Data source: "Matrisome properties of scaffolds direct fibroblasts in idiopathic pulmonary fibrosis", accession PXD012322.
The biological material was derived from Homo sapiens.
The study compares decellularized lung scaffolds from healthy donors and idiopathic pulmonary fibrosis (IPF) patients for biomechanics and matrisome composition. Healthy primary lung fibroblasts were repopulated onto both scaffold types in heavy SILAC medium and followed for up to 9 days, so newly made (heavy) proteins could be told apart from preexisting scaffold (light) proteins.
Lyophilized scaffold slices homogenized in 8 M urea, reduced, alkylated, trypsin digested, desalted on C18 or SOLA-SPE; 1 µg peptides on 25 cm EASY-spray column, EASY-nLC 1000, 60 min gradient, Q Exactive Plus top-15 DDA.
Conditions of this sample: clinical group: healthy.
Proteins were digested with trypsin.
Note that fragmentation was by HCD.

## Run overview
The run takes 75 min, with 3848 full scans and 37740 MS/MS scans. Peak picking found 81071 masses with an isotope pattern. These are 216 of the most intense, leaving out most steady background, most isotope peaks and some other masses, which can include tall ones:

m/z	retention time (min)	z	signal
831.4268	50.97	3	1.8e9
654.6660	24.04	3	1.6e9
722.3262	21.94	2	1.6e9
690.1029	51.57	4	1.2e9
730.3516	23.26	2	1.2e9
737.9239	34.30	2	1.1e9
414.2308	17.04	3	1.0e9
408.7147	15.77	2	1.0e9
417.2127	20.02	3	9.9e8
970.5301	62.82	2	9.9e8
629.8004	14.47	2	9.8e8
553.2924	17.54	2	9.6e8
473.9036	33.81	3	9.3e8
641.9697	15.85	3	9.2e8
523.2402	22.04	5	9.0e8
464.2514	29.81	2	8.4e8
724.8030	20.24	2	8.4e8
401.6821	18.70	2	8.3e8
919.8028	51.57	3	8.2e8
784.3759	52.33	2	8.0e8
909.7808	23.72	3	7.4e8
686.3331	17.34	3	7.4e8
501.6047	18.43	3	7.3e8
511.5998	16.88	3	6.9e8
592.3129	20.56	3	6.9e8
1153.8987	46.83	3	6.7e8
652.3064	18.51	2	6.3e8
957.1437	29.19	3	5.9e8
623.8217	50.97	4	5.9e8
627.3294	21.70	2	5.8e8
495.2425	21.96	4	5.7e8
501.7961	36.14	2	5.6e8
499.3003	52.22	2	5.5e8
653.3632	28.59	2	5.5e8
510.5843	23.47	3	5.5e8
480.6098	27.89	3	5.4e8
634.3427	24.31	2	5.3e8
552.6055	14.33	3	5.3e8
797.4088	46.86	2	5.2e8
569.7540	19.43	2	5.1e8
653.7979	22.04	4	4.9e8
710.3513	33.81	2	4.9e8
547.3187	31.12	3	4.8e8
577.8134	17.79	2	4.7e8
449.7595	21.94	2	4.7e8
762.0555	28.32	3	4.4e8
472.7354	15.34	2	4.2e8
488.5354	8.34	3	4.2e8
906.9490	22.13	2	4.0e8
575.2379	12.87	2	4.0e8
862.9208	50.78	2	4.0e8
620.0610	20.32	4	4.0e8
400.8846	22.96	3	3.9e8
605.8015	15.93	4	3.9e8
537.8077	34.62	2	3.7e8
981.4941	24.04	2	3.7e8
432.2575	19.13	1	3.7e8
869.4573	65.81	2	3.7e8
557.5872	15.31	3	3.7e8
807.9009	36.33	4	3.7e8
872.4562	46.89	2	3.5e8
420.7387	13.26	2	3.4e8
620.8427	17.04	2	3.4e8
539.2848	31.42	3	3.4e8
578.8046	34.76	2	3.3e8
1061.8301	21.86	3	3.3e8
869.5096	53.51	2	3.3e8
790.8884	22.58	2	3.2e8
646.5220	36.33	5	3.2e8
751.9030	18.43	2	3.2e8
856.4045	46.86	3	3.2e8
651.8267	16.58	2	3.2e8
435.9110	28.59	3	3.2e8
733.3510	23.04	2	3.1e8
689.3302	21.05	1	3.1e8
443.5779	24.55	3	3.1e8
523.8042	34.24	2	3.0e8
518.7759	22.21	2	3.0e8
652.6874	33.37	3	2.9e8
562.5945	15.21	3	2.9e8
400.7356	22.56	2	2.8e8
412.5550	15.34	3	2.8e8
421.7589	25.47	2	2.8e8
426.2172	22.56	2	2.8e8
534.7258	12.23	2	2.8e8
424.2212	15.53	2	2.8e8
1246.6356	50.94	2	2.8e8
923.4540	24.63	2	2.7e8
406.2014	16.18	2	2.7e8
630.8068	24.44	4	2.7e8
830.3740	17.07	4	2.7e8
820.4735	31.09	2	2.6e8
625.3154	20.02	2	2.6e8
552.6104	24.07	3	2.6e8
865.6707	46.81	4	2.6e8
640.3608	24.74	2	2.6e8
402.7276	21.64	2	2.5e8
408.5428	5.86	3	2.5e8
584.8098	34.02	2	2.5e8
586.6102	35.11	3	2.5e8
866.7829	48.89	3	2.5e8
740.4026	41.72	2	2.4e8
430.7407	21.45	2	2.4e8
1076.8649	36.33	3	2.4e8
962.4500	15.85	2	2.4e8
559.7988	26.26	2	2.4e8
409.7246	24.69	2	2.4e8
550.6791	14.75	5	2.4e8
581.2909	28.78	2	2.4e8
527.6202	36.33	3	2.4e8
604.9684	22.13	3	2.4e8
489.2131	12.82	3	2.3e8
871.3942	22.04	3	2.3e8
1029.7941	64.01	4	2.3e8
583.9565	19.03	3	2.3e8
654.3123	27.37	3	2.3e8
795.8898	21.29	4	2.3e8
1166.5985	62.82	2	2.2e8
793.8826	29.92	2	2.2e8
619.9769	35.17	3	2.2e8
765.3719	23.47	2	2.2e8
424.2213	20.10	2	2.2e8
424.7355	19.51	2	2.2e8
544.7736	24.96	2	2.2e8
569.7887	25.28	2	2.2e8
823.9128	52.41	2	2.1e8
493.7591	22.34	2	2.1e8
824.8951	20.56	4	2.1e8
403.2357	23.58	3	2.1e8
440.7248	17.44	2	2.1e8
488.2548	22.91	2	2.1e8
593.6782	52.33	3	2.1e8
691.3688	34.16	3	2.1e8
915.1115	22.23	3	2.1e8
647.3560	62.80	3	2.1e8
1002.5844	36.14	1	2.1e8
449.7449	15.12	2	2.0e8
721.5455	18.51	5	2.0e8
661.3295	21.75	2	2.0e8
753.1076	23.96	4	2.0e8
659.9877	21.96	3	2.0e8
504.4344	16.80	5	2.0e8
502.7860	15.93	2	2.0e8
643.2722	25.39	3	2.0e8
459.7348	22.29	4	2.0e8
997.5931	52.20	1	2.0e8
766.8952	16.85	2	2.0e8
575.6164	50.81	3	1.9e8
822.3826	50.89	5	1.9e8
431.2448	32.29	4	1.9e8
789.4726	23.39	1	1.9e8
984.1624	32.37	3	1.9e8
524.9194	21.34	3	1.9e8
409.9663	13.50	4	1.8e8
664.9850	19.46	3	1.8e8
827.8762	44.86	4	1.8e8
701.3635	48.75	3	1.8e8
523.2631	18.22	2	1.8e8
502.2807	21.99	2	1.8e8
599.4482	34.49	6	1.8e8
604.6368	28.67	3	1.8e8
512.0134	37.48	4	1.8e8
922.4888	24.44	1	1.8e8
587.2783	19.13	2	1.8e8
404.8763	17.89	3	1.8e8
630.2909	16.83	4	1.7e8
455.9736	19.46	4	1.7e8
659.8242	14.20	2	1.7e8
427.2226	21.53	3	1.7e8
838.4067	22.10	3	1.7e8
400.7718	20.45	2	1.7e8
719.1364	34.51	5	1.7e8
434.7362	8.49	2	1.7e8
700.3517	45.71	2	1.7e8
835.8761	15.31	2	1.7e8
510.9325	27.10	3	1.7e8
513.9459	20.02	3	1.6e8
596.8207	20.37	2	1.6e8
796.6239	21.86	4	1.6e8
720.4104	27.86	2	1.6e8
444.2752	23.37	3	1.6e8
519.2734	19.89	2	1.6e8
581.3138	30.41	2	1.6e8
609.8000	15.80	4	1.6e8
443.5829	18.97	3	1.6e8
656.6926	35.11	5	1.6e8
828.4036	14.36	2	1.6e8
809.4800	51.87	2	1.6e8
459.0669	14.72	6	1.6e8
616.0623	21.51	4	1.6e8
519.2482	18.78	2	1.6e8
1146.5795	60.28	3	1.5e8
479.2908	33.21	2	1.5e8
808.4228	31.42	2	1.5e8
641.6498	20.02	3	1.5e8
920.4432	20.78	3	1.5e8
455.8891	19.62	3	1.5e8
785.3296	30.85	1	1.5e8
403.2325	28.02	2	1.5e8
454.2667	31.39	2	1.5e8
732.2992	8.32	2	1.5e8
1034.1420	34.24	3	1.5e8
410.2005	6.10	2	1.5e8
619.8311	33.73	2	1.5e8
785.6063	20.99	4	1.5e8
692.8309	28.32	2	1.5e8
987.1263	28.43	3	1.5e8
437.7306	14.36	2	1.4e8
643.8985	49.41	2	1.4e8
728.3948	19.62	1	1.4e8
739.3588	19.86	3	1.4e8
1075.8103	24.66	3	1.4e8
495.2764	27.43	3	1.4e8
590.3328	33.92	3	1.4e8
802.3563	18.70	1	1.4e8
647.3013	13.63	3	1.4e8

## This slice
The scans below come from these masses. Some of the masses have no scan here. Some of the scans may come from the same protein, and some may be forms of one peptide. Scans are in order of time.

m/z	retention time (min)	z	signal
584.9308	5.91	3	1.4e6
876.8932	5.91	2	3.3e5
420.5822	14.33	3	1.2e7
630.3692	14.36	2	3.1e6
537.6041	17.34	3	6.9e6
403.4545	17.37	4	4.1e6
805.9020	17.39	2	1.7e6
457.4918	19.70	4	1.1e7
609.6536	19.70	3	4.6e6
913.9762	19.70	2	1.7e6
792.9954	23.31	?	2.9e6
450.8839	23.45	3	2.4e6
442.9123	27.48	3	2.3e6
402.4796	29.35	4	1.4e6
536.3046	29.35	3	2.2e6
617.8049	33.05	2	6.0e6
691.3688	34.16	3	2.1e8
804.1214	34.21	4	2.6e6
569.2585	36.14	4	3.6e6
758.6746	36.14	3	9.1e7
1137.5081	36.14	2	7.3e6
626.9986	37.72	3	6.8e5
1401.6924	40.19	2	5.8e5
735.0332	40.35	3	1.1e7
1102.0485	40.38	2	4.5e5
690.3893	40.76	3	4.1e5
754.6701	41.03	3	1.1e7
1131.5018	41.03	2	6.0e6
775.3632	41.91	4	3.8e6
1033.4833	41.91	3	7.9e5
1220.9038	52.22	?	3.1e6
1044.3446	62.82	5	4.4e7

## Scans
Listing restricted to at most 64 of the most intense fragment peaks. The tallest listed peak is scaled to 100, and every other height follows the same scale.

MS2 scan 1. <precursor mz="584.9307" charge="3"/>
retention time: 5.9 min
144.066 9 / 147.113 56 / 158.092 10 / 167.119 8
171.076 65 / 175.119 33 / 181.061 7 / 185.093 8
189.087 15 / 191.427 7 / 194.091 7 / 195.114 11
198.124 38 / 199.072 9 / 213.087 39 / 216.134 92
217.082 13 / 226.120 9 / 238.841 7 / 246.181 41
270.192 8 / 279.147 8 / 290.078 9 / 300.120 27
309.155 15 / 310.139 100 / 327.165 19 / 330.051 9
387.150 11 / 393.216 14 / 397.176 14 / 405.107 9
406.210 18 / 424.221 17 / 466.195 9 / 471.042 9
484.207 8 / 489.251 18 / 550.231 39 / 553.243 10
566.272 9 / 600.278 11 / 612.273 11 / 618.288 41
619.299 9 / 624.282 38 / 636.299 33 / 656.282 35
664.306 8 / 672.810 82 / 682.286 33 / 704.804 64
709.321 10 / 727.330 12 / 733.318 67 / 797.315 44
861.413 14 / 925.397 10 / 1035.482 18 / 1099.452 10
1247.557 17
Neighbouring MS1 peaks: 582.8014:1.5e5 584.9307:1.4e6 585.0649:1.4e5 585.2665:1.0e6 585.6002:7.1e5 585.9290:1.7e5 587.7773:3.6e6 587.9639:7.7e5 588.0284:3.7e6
Ion assignments:
147.113	y1 +K
246.181	y2 +V
393.216	y3 +M[Oxidation]
553.243	y4 +C[Carbamidomethyl]
682.286	y5 +E
797.315	y6 +D
925.397	y7 +K
550.231	y9^2 +SS
656.282	y11^2 +PD
704.804	y12^2 +P
217.082	b2 +ES
489.251	y4-CH4SO
618.288	y5-CH4SO
733.318	y6-CH4SO
861.413	y7-CH4SO
1035.482	y9-CH4SO
1247.557	y11-CH4SO
624.282	y11-CH4SO^2
672.810	y12-CH4SO^2
199.072	b2-H2O
327.165	b3-H2O
424.221	b4-H2O
636.299	b6-H2O
189.087	a2
300.120	internal PDS
310.139	internal PPD
387.150	internal PDSS
405.107	internal DEC[Carbamidomethyl]
Sequences that fit:
1) ESKPPDSSKDEC[Carbamidomethyl]M[Oxidation]VK | 0.99
Source protein: Serotransferrin (TF, Q29443, Bos taurus), a common contaminant

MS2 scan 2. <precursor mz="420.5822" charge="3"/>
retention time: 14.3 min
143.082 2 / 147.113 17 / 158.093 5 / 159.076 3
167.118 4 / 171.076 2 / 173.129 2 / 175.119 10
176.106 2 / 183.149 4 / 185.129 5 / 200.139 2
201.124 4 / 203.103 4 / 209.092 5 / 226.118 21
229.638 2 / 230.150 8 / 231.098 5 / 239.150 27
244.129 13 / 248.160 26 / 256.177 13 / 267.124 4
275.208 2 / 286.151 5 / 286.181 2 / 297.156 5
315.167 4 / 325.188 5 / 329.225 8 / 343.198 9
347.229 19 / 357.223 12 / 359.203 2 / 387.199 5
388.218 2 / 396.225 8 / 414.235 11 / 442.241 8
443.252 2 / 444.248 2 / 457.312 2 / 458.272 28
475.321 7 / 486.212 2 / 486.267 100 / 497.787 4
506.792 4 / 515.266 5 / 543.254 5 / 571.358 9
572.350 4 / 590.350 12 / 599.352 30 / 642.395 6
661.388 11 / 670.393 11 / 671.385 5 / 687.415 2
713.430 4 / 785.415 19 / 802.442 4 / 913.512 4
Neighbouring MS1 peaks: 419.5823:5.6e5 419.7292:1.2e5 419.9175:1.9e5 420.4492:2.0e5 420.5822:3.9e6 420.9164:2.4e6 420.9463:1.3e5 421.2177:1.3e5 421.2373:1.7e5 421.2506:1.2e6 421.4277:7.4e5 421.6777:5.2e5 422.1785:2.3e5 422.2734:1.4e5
Ion assignments:
147.113	y1 +K
248.160	y2 +T
347.229	y3 +V
475.321	y4 +K
590.350	y5 +D
661.388	y6 +A
256.177	b2 +VR
357.223	b3 +T
486.267	b4 +E
599.352	b5 +L
670.393	b6 +A
785.415	b7 +D
913.512	b8 +K
506.792	b9^2 +V
230.150	y2-H2O
457.312	y4-H2O
443.252	y8-H2O^2
239.150	b2-NH3
497.787	b9-H2O^2
329.225	a3
458.272	a4
571.358	a5
642.395	a6
173.129	internal VT-CO
185.129	internal LA
201.124	internal VT
203.103	internal TE-CO
231.098	internal TE
244.129	internal DK
315.167	internal ADK
343.198	internal DKV
387.199	internal RTE
414.235	internal ADKV
444.248	internal DKVT
Sequences that fit:
1) VRTELADKVTK | 0.99
Source protein: Myosin-9 (MYH9, P35579)

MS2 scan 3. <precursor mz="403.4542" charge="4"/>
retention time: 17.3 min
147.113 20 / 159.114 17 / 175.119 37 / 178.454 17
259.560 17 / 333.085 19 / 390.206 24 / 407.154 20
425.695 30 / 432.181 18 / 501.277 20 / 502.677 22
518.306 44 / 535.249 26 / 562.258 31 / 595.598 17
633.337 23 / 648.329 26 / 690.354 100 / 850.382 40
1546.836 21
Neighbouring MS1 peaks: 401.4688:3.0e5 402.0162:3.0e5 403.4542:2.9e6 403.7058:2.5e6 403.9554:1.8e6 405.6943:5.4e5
Ion assignments:
147.113	y1 +K
518.306	y4 +NTR
633.337	y5 +D
690.354	y6 +G
850.382	y7 +C[Carbamidomethyl]
425.695	y7^2
535.249	b4
648.329	b5 +L
501.277	y4-NH3
333.085	internal C[Carbamidomethyl]GD
407.154	internal NYE
Sequences that fit:
1) KNYELLC[Carbamidomethyl]GDNTRK | 0.99
Source protein: Serotransferrin (TF, Q29443, Bos taurus), a common contaminant

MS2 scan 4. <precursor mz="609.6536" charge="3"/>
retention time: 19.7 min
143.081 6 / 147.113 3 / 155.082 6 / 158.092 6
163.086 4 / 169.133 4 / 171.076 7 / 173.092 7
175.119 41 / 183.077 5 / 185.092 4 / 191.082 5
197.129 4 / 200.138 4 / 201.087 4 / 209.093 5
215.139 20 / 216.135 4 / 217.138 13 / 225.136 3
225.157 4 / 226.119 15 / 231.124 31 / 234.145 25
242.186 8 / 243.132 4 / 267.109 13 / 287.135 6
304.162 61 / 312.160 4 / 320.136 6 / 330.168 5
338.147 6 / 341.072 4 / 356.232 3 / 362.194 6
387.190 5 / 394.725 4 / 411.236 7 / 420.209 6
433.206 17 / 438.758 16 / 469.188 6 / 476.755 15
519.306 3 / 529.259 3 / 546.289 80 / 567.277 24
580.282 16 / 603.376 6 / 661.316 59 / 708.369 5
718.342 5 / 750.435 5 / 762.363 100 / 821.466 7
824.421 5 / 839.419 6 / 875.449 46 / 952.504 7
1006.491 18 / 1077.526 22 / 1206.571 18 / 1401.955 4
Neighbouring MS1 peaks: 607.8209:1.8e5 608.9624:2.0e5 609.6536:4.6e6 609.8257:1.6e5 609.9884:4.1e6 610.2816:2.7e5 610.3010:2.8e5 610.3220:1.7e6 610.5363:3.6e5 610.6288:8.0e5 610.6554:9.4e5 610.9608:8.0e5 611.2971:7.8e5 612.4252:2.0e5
Ion assignments:
175.119	y1 +R
304.162	y2 +E
433.206	y3 +E
546.289	y4 +L
661.316	y5 +D
762.363	y6 +T
875.449	y7 +I
1006.491	y8 +M
1077.526	y9 +A
1206.571	y10 +E
242.186	b2 +LK
356.232	b3 +N
750.435	b6 +KHE
821.466	b7 +A
411.236	b7^2
952.504	b8 +M
476.755	b8^2
158.092	y1-NH3
287.135	y2-NH3
529.259	y4-NH3
225.157	b2-NH3
603.376	b5-H2O
173.092	internal EA-CO
183.077	internal EA-H2O
197.129	internal IT-H2O
201.087	internal EA
215.139	internal IT
243.132	internal LE
267.109	internal HE
320.136	internal HEA-H2O
330.168	internal ITD
338.147	internal HEA
469.188	internal HEAM
Sequences that fit:
1) LKNKHEAMITDLEER | 0.99
Source protein: Myosin-9 (MYH9, P35579)

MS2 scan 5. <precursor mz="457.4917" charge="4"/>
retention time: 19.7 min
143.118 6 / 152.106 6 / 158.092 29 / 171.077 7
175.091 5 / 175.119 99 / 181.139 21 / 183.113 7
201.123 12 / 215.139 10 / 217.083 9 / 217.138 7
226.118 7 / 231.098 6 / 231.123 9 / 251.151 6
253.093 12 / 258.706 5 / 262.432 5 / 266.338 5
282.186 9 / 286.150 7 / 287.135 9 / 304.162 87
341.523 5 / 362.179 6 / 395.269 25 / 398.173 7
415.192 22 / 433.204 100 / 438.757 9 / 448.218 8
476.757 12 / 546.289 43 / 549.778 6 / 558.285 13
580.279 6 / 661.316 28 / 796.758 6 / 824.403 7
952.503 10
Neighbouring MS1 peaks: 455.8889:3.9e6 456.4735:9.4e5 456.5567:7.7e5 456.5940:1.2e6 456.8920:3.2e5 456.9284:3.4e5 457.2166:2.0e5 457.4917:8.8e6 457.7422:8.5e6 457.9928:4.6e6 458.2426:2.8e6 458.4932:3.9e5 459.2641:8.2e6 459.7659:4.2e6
Same neutral mass as scan 4, in a different charge state and at about the same time. Recurring here: scan 4's b8, b8^2, y1, y2, y3, y4 and y5.
Ion assignments:
175.119	y1 +R
304.162	y2 +E
433.204	y3 +E
546.289	y4 +L
661.316	y5 +D
952.503	b8
476.757	b8^2
158.092	y1-NH3
286.150	y2-H2O
287.135	y2-NH3
415.192	y3-H2O
215.139	internal IT
217.083	internal TD
Sequences that fit:
1) LKNKHEAMITDLEER | 0.90
Source protein: Myosin-9 (MYH9, P35579)

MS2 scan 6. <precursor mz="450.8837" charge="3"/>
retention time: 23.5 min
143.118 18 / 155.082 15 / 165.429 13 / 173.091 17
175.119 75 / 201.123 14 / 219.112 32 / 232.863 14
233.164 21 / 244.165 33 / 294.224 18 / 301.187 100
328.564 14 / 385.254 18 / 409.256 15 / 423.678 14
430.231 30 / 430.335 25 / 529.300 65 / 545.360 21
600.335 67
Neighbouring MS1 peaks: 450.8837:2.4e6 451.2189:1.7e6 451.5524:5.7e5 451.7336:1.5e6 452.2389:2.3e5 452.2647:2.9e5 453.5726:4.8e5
Ion assignments: no assignments
Sequences that fit: unassigned

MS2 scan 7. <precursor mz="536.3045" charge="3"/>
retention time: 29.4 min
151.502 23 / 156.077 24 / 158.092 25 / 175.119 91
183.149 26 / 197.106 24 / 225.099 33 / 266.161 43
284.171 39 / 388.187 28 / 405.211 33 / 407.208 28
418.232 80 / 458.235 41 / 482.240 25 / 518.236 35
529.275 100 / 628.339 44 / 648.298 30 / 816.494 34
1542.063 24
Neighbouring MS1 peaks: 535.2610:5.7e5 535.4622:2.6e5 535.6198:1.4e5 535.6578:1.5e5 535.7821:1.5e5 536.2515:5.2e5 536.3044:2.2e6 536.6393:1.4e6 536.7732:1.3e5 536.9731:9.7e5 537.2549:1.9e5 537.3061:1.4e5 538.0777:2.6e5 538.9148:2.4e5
Ion assignments:
284.171	y2 +HK
458.235	y4 +SS
529.275	y5 +A
628.339	y6 +V
816.494	b7
266.161	y2-H2O
405.211	internal IQY
Sequences that fit:
1) KVIQYLAYVASSHK | 0.90
Source protein: Myosin-9 (MYH9, P35579)

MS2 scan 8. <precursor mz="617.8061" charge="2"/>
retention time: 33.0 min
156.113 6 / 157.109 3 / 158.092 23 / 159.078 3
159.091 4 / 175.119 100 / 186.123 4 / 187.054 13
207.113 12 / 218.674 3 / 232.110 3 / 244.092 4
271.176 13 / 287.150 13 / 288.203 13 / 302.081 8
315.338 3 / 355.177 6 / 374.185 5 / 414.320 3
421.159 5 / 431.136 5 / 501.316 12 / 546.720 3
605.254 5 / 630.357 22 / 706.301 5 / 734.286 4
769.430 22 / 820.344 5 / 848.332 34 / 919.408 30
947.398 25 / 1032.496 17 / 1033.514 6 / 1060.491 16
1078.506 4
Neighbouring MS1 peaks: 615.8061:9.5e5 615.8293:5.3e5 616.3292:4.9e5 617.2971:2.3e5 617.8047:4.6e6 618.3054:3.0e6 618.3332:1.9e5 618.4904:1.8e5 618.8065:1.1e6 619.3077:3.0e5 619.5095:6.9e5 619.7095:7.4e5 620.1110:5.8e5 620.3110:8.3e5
Ion assignments:
175.119	y1 +R
288.203	y2 +L
501.316	y4 +NV
630.357	y5 +E
302.081	b3 +C[Pyro-carbamidomethyl]AS
605.254	b5 +FR
734.286	b6 +E
848.332	b7 +N
947.398	b8 +V
1060.491	b9 +L
157.109	y1-H2O
158.092	y1-NH3
271.176	y2-NH3
769.430	y6-NH3
431.136	b4-H2O
187.054	a2
706.301	a6
820.344	a7
919.408	a8
1032.496	a9
159.078	internal AS
244.092	internal EN
Sequences that fit:
1) C[Pyro-carbamidomethyl]ASFRENVLR | 0.65
Source protein: Serotransferrin (TF, Q29443, Bos taurus), a common contaminant, if the peptide is right

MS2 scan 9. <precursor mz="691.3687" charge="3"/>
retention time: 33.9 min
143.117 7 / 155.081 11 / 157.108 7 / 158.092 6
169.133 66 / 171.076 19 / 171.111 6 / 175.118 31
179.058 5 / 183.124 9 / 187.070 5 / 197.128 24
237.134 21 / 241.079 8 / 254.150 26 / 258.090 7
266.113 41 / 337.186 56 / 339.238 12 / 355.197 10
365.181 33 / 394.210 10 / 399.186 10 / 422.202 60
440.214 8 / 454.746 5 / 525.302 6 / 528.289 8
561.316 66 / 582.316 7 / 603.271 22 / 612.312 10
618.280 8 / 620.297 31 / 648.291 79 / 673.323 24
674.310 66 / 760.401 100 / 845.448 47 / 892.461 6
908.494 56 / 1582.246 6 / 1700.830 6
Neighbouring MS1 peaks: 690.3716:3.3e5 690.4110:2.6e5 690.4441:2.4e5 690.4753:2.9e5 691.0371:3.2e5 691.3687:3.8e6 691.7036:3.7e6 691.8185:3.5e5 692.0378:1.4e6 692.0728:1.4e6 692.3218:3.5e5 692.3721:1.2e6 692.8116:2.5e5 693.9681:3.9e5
Ion assignments: no assignments
Sequences that fit: no reliable match

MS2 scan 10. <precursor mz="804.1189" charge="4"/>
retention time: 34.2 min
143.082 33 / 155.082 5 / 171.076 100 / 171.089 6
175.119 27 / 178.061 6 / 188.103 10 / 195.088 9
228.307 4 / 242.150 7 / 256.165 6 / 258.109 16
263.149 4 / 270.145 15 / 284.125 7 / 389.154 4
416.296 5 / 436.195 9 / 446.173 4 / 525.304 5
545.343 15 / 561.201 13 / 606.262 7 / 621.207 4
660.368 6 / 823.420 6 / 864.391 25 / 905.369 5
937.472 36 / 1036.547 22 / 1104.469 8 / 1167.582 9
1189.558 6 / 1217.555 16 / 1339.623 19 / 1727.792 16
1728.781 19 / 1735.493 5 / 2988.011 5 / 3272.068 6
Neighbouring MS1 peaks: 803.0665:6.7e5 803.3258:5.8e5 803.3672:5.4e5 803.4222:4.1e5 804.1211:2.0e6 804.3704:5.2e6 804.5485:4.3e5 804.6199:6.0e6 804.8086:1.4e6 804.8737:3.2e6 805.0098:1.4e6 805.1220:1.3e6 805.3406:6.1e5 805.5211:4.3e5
Ion assignments:
175.119	y1 +R
416.296	y3 +IK
545.343	y4 +E
660.368	y5 +D
937.472	y7 +NY
1036.547	y8 +V
1167.582	y9 +M
1339.623	y11 +GD
1727.792	y15
864.391	y15^2
195.088	b2 +GH
436.195	b5 +P[Oxidation]GA
606.262	b7 +P[Oxidation]G
1104.469	b13
1217.555	b14 +L
1189.558	a14
143.082	internal P[Oxidation]G-CO
155.082	internal GP
171.076	internal P[Oxidation]G
258.109	internal GSP[Oxidation]
270.145	internal P[Oxidation]GV
446.173	internal P[Oxidation]GSMG
561.201	internal P[Oxidation]GSMGD
1728.781	y15 13C
Sequences that fit:
1) GHP[Oxidation]GAP[Oxidation]GPSGSP[Oxidation]GLP[Oxidation]GVP[Oxidation]GSMGDMVNYDEIKR | 0.35
Source protein: Collagen alpha-1(XVI) chain (COL16A1, Q07092), if the peptide is right

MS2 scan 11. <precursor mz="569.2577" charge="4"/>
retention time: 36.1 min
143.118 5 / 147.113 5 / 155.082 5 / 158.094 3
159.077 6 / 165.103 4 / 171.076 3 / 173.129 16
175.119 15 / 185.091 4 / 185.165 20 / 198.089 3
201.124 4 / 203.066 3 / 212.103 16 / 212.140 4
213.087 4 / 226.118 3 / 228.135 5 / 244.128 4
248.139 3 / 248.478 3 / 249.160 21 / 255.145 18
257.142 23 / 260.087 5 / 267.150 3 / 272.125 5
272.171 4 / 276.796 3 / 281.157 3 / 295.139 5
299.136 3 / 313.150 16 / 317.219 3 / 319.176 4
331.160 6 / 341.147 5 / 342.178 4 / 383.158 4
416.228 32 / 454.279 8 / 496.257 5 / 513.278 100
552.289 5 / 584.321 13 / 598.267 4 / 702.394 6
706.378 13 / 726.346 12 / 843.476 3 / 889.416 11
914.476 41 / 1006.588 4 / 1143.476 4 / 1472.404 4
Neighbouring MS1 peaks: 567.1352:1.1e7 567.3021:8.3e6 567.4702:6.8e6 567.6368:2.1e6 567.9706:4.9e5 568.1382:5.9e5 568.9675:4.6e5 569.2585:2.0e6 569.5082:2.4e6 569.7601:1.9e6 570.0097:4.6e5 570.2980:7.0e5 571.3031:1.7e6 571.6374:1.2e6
Ion assignments:
175.119	y1 +R
272.171	y2 +P
416.228	y4 +GS
513.278	y5 +P
257.142	y5^2
584.321	y6 +A
228.135	b2 +IN
342.178	b3 +N
158.094	y1-NH3
255.145	y2-NH3
496.257	y5-NH3
248.139	y5-H2O^2
726.346	y7-H2O
155.082	internal PG
159.077	internal SA
185.091	internal SP
226.118	internal APG
313.150	internal APGS
Sequences that fit:
1) INNC[Carbamidomethyl]KFDEFFSAGC[Carbamidomethyl]APGSPR | 0.90
Source protein: Serotransferrin (TF, Q29443, Bos taurus), a common contaminant

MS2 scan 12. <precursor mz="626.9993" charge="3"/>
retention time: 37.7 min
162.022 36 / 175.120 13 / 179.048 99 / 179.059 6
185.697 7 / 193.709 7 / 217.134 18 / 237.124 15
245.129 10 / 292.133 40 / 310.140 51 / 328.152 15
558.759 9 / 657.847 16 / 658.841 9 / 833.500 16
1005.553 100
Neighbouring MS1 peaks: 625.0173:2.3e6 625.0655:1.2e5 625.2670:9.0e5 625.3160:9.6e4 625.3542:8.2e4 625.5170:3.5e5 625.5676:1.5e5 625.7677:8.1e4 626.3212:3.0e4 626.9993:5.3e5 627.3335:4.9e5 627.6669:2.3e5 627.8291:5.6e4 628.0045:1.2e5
Ion assignments:
179.048	y1 +C[Carbamidomethyl]
292.133	y2 +L
833.500	b7
1005.553	b9 +GD
657.847	b12-H2O^2
310.140	internal PET-H2O
328.152	internal PET
Sequences that fit:
1) LVHRDIVGDPETALALC[Carbamidomethyl] | 0.90
Source protein: Isoform 2C2A of Collagen alpha-2(VI) chain (COL6A2, P12110-2)

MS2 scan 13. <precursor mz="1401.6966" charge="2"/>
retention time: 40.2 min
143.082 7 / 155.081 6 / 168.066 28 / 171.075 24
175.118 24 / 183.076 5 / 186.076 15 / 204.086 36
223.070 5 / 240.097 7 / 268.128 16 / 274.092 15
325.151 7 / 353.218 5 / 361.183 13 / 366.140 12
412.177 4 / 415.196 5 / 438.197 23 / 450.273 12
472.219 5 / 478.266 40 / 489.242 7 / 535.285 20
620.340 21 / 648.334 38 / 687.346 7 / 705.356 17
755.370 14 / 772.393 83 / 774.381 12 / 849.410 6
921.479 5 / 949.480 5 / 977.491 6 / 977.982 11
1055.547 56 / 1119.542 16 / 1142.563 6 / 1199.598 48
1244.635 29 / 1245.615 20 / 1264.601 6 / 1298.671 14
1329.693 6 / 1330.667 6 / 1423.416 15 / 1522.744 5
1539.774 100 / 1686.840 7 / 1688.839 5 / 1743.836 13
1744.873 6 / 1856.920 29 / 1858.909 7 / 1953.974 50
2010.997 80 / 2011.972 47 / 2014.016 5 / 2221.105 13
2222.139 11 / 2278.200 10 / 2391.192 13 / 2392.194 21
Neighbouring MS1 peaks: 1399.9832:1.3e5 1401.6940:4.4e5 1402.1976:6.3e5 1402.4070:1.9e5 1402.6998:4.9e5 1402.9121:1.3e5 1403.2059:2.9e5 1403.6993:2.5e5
Ion assignments:
175.118	y1 +R
361.183	y3 +GE
489.242	y4 +Q
772.393	y7 +P[Oxidation]GL
1055.547	y10 +P[Oxidation]GL
1142.563	y11 +S
1199.598	y12 +G
1298.671	y13 +V
1539.774	y16 +P[Oxidation]GA
1686.840	y17 +F
1856.920	y19 +P[Oxidation]G
1953.974	y20 +P
977.491	y20^2
2010.997	y21 +G
2221.105	y23 +PI
2391.192	y25 +P[Oxidation]G
1244.635	y26^2 +P
412.177	b5
849.410	b10
472.219	y4-NH3
755.370	y7-NH3
705.356	y15-NH3^2
1522.744	y16-NH3
240.097	b3-H2O
774.381	b9-H2O
143.082	internal P[Oxidation]G-CO
155.081	internal GP
171.075	internal P[Oxidation]G
268.128	internal P[Oxidation]GP
325.151	internal GPP[Oxidation]G
415.196	internal PP[Oxidation]GF
438.197	internal P[Oxidation]GPP[Oxidation]G
478.266	internal PP[Oxidation]GPI
535.285	internal PP[Oxidation]GPIG
2392.194	y25 13C
Sequences that fit:
1) GSP[Oxidation]GPP[Oxidation]GPIGPP[Oxidation]GFP[Oxidation]GAVGSP[Oxidation]GLP[Oxidation]GLQGER | 0.70
Source protein: Collagen alpha-1(XVI) chain (COL16A1, Q07092), if the peptide is right

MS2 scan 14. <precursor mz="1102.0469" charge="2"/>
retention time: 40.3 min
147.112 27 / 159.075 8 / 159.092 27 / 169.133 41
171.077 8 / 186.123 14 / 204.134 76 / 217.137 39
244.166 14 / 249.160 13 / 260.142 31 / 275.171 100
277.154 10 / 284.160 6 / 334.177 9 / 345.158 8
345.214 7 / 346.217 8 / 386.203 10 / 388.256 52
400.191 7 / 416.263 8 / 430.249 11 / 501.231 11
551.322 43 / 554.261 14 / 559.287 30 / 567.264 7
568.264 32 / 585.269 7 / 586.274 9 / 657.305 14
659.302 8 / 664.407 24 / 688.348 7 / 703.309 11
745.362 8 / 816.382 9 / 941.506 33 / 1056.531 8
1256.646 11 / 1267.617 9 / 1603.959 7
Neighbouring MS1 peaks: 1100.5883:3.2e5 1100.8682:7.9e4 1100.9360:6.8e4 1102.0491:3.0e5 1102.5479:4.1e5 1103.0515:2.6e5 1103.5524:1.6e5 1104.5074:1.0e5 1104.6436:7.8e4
Ion assignments:
147.112	y1 +K
204.134	y2 +G
275.171	y3 +A
388.256	y4 +I
551.322	y5 +Y
664.407	y6 +L
941.506	y9 +GGY
1056.531	y10 +D
1256.646	y12 +SL
430.249	b4
559.287	b5 +E
745.362	b7 +AD
816.382	b8 +A
186.123	y2-H2O
217.137	a2
249.160	internal YL-CO
260.142	internal MK
277.154	internal YL
334.177	internal GYL
386.203	internal KGEA
Sequences that fit:
1) IMKGEADAMSLDGGYLYIAGK | 0.99
Source protein: Serotransferrin (TF, Q29443, Bos taurus), a common contaminant

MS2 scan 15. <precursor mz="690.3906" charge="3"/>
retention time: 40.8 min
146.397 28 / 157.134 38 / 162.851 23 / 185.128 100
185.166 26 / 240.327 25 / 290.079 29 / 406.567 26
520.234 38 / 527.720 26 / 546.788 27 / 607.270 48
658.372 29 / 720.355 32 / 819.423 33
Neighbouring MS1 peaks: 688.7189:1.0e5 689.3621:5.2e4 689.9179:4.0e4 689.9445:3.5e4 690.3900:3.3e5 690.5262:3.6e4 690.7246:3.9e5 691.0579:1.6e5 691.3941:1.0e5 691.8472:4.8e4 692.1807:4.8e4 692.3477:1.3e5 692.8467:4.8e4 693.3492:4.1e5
Ion assignments:
520.234	y5
607.270	y6 +S
720.355	y7 +L
819.423	y8 +V
185.128	b2 +IA
157.134	a2
Sequences that fit:
1) IAAPLTKVDEIVVLSGDNSK | 0.90
Source protein: Flotillin-2 (FLOT2, Q14254)

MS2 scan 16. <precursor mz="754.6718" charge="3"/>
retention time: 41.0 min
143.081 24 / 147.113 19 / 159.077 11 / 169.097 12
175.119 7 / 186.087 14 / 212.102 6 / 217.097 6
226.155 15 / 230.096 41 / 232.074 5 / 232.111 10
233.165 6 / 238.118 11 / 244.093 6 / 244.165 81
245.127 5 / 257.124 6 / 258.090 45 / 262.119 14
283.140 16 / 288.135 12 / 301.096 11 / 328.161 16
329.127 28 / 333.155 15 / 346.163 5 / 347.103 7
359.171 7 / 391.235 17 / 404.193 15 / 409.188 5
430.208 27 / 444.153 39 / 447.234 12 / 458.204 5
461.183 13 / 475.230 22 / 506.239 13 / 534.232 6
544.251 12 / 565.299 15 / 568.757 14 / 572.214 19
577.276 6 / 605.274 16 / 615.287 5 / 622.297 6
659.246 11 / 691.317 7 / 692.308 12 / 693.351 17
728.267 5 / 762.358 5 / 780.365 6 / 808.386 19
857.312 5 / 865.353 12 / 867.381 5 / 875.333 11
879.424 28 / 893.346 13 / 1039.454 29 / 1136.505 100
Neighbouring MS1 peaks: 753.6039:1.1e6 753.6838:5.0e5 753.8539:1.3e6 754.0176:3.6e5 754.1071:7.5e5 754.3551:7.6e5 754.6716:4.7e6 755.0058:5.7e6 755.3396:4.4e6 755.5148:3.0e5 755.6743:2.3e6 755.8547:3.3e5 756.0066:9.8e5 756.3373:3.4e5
Ion assignments:
147.113	y1 +K
244.165	y2 +P
391.235	y3 +F
565.299	y5 +SS
693.351	y6 +Q
808.386	y7 +D
879.424	y8 +A
1039.454	y9 +C[Carbamidomethyl]
1136.505	y10 +P
568.757	y10^2
143.081	b2 +AA
328.161	b4 +AN
475.230	b5 +F
622.297	b6 +F
780.365	b8 +SA
226.155	y2-H2O
458.204	b5-NH3
605.274	b6-NH3
691.317	b7-H2O
692.308	b7-NH3
762.358	b8-H2O
447.234	a5
159.077	internal SA
186.087	internal AN
230.096	internal PC[Carbamidomethyl]-CO
232.074	internal C[Carbamidomethyl]A
244.093	internal DQ
245.127	internal FP
257.124	internal AAN
258.090	internal PC[Carbamidomethyl]
262.119	internal NF
329.127	internal PC[Carbamidomethyl]A
333.155	internal ANF
347.103	internal C[Carbamidomethyl]AD
404.193	internal AANF
409.188	internal NFF
444.153	internal PC[Carbamidomethyl]AD
572.214	internal PC[Carbamidomethyl]ADQ
659.246	internal PC[Carbamidomethyl]ADQS
Sequences that fit:
1) AAANFFSASC[Carbamidomethyl]VPC[Carbamidomethyl]ADQSSFPK | 0.99
Source protein: Serotransferrin (TF, Q29443, Bos taurus), a common contaminant

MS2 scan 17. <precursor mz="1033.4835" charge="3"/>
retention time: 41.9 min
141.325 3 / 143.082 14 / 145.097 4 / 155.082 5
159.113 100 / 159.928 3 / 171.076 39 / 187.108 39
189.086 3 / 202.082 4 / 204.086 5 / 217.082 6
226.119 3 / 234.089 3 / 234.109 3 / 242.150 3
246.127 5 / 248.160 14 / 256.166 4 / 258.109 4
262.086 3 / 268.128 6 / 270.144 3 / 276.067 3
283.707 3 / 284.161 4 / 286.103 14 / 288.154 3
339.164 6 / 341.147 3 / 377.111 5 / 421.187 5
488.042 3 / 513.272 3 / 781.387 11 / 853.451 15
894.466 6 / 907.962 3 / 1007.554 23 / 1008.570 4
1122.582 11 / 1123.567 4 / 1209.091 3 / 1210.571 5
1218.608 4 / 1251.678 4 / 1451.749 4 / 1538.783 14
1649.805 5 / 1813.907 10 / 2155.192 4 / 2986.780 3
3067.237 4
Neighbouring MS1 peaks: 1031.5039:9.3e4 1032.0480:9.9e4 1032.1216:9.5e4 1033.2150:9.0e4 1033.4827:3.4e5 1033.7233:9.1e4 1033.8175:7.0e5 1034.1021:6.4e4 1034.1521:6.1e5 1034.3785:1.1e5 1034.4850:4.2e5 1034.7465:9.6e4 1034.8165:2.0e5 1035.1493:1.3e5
Ion assignments:
248.160	y2 +TK
781.387	y6
894.466	y7 +L
1007.554	y8 +L
1122.582	y9 +D
1451.749	y12 +NSK
1538.783	y13 +S
1813.907	y15 +FQ
187.108	b2 +SV
288.154	b3 +T
1649.805	y14-NH3
1209.091	y20-H2O^2
270.144	b3-H2O
159.113	a2
171.076	internal TS-H2O
189.086	internal TS
202.082	internal SN
217.082	internal TD
234.089	internal C[Carbamidomethyl]T-CO
262.086	internal C[Carbamidomethyl]T
276.067	internal DC[Carbamidomethyl]
377.111	internal TDC[Carbamidomethyl]
421.187	internal FC[Carbamidomethyl]L
Sequences that fit:
1) SVTDC[Carbamidomethyl]TSNFC[Carbamidomethyl]LFQSNSKDLLFRDDTK | 0.90
Source protein: Serotransferrin (TF, Q29443, Bos taurus), a common contaminant

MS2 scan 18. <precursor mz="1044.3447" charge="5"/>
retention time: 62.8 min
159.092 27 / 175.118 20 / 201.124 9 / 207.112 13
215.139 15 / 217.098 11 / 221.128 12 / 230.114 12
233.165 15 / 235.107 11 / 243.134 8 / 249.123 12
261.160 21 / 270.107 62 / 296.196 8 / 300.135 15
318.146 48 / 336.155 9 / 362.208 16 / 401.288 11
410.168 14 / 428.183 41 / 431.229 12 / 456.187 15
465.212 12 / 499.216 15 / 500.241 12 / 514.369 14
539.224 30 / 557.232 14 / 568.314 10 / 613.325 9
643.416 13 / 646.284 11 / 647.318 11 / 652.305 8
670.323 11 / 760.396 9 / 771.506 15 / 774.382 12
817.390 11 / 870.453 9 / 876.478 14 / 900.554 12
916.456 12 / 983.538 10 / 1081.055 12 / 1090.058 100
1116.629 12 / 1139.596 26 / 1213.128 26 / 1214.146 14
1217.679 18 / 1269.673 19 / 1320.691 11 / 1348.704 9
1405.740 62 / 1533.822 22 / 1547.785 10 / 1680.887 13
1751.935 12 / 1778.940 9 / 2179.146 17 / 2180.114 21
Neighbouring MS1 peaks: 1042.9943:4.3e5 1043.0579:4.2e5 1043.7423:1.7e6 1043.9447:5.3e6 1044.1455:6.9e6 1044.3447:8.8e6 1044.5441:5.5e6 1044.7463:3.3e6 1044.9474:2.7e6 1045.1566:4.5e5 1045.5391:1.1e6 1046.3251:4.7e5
Ion assignments: no assignments
Sequences that fit: no reliable match

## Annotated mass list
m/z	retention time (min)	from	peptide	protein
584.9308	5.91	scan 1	ESKPPDSSKDEC[Carbamidomethyl]M[Oxidation]VK	TF of Bos taurus, a contaminant
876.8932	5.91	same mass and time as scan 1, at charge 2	ESKPPDSSKDEC[Carbamidomethyl]M[Oxidation]VK	TF of Bos taurus, a contaminant
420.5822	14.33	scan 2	VRTELADKVTK	MYH9
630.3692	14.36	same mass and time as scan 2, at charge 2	VRTELADKVTK	MYH9
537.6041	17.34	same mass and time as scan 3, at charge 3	KNYELLC[Carbamidomethyl]GDNTRK	TF of Bos taurus, a contaminant
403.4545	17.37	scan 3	KNYELLC[Carbamidomethyl]GDNTRK	TF of Bos taurus, a contaminant
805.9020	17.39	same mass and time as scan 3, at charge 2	KNYELLC[Carbamidomethyl]GDNTRK	TF of Bos taurus, a contaminant
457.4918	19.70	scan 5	LKNKHEAMITDLEER	MYH9
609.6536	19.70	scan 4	LKNKHEAMITDLEER	MYH9
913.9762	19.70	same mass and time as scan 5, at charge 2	LKNKHEAMITDLEER	MYH9
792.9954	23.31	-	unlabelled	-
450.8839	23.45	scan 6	unlabelled	-
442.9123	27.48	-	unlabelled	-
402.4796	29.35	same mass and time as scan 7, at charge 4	KVIQYLAYVASSHK	MYH9
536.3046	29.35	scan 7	KVIQYLAYVASSHK	MYH9
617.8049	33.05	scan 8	C[Pyro-carbamidomethyl]ASFRENVLR (uncertain)	TF of Bos taurus, a contaminant, if the peptide is right
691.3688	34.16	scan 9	unlabelled	-
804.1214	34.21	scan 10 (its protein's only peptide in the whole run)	GHP[Oxidation]GAP[Oxidation]GPSGSP[Oxidation]GLP[Oxidation]GVP[Oxidation]GSMGDMVNYDEIKR (only a guess)	COL16A1, if the peptide is right (rests on one peptide)
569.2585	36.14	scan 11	INNC[Carbamidomethyl]KFDEFFSAGC[Carbamidomethyl]APGSPR	TF of Bos taurus, a contaminant
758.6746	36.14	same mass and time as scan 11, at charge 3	INNC[Carbamidomethyl]KFDEFFSAGC[Carbamidomethyl]APGSPR	TF of Bos taurus, a contaminant
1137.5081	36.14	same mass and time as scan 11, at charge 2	INNC[Carbamidomethyl]KFDEFFSAGC[Carbamidomethyl]APGSPR	TF of Bos taurus, a contaminant
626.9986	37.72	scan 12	LVHRDIVGDPETALALC[Carbamidomethyl]	COL6A2
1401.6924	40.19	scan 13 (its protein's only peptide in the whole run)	GSP[Oxidation]GPP[Oxidation]GPIGPP[Oxidation]GFP[Oxidation]GAVGSP[Oxidation]GLP[Oxidation]GLQGER (uncertain)	COL16A1, if the peptide is right (rests on one peptide)
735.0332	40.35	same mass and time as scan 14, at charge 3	IMKGEADAMSLDGGYLYIAGK	TF of Bos taurus, a contaminant
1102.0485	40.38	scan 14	IMKGEADAMSLDGGYLYIAGK	TF of Bos taurus, a contaminant
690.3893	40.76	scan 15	IAAPLTKVDEIVVLSGDNSK	FLOT2
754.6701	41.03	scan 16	AAANFFSASC[Carbamidomethyl]VPC[Carbamidomethyl]ADQSSFPK	TF of Bos taurus, a contaminant
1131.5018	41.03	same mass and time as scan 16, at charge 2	AAANFFSASC[Carbamidomethyl]VPC[Carbamidomethyl]ADQSSFPK	TF of Bos taurus, a contaminant
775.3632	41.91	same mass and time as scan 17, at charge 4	SVTDC[Carbamidomethyl]TSNFC[Carbamidomethyl]LFQSNSKDLLFRDDTK	TF of Bos taurus, a contaminant
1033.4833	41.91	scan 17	SVTDC[Carbamidomethyl]TSNFC[Carbamidomethyl]LFQSNSKDLLFRDDTK	TF of Bos taurus, a contaminant
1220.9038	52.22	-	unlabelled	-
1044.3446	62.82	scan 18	unlabelled	-

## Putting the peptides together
- Scans 1, 3, 11, 14, 16 and 17: 6 peptides of Serotransferrin (TF, Q29443, Bos taurus), a common contaminant. These scans cover residues 167-187, 244-256, 351-365, 403-423, 494-513 and 637-662 of its 704 residues. Scan 8 may belong here too.
- Scans 2, 4, 5 and 7: 3 peptides of Myosin-9 (MYH9, P35579). These scans cover residues 186-199, 1021-1035 and 1267-1277 of its 1960 residues.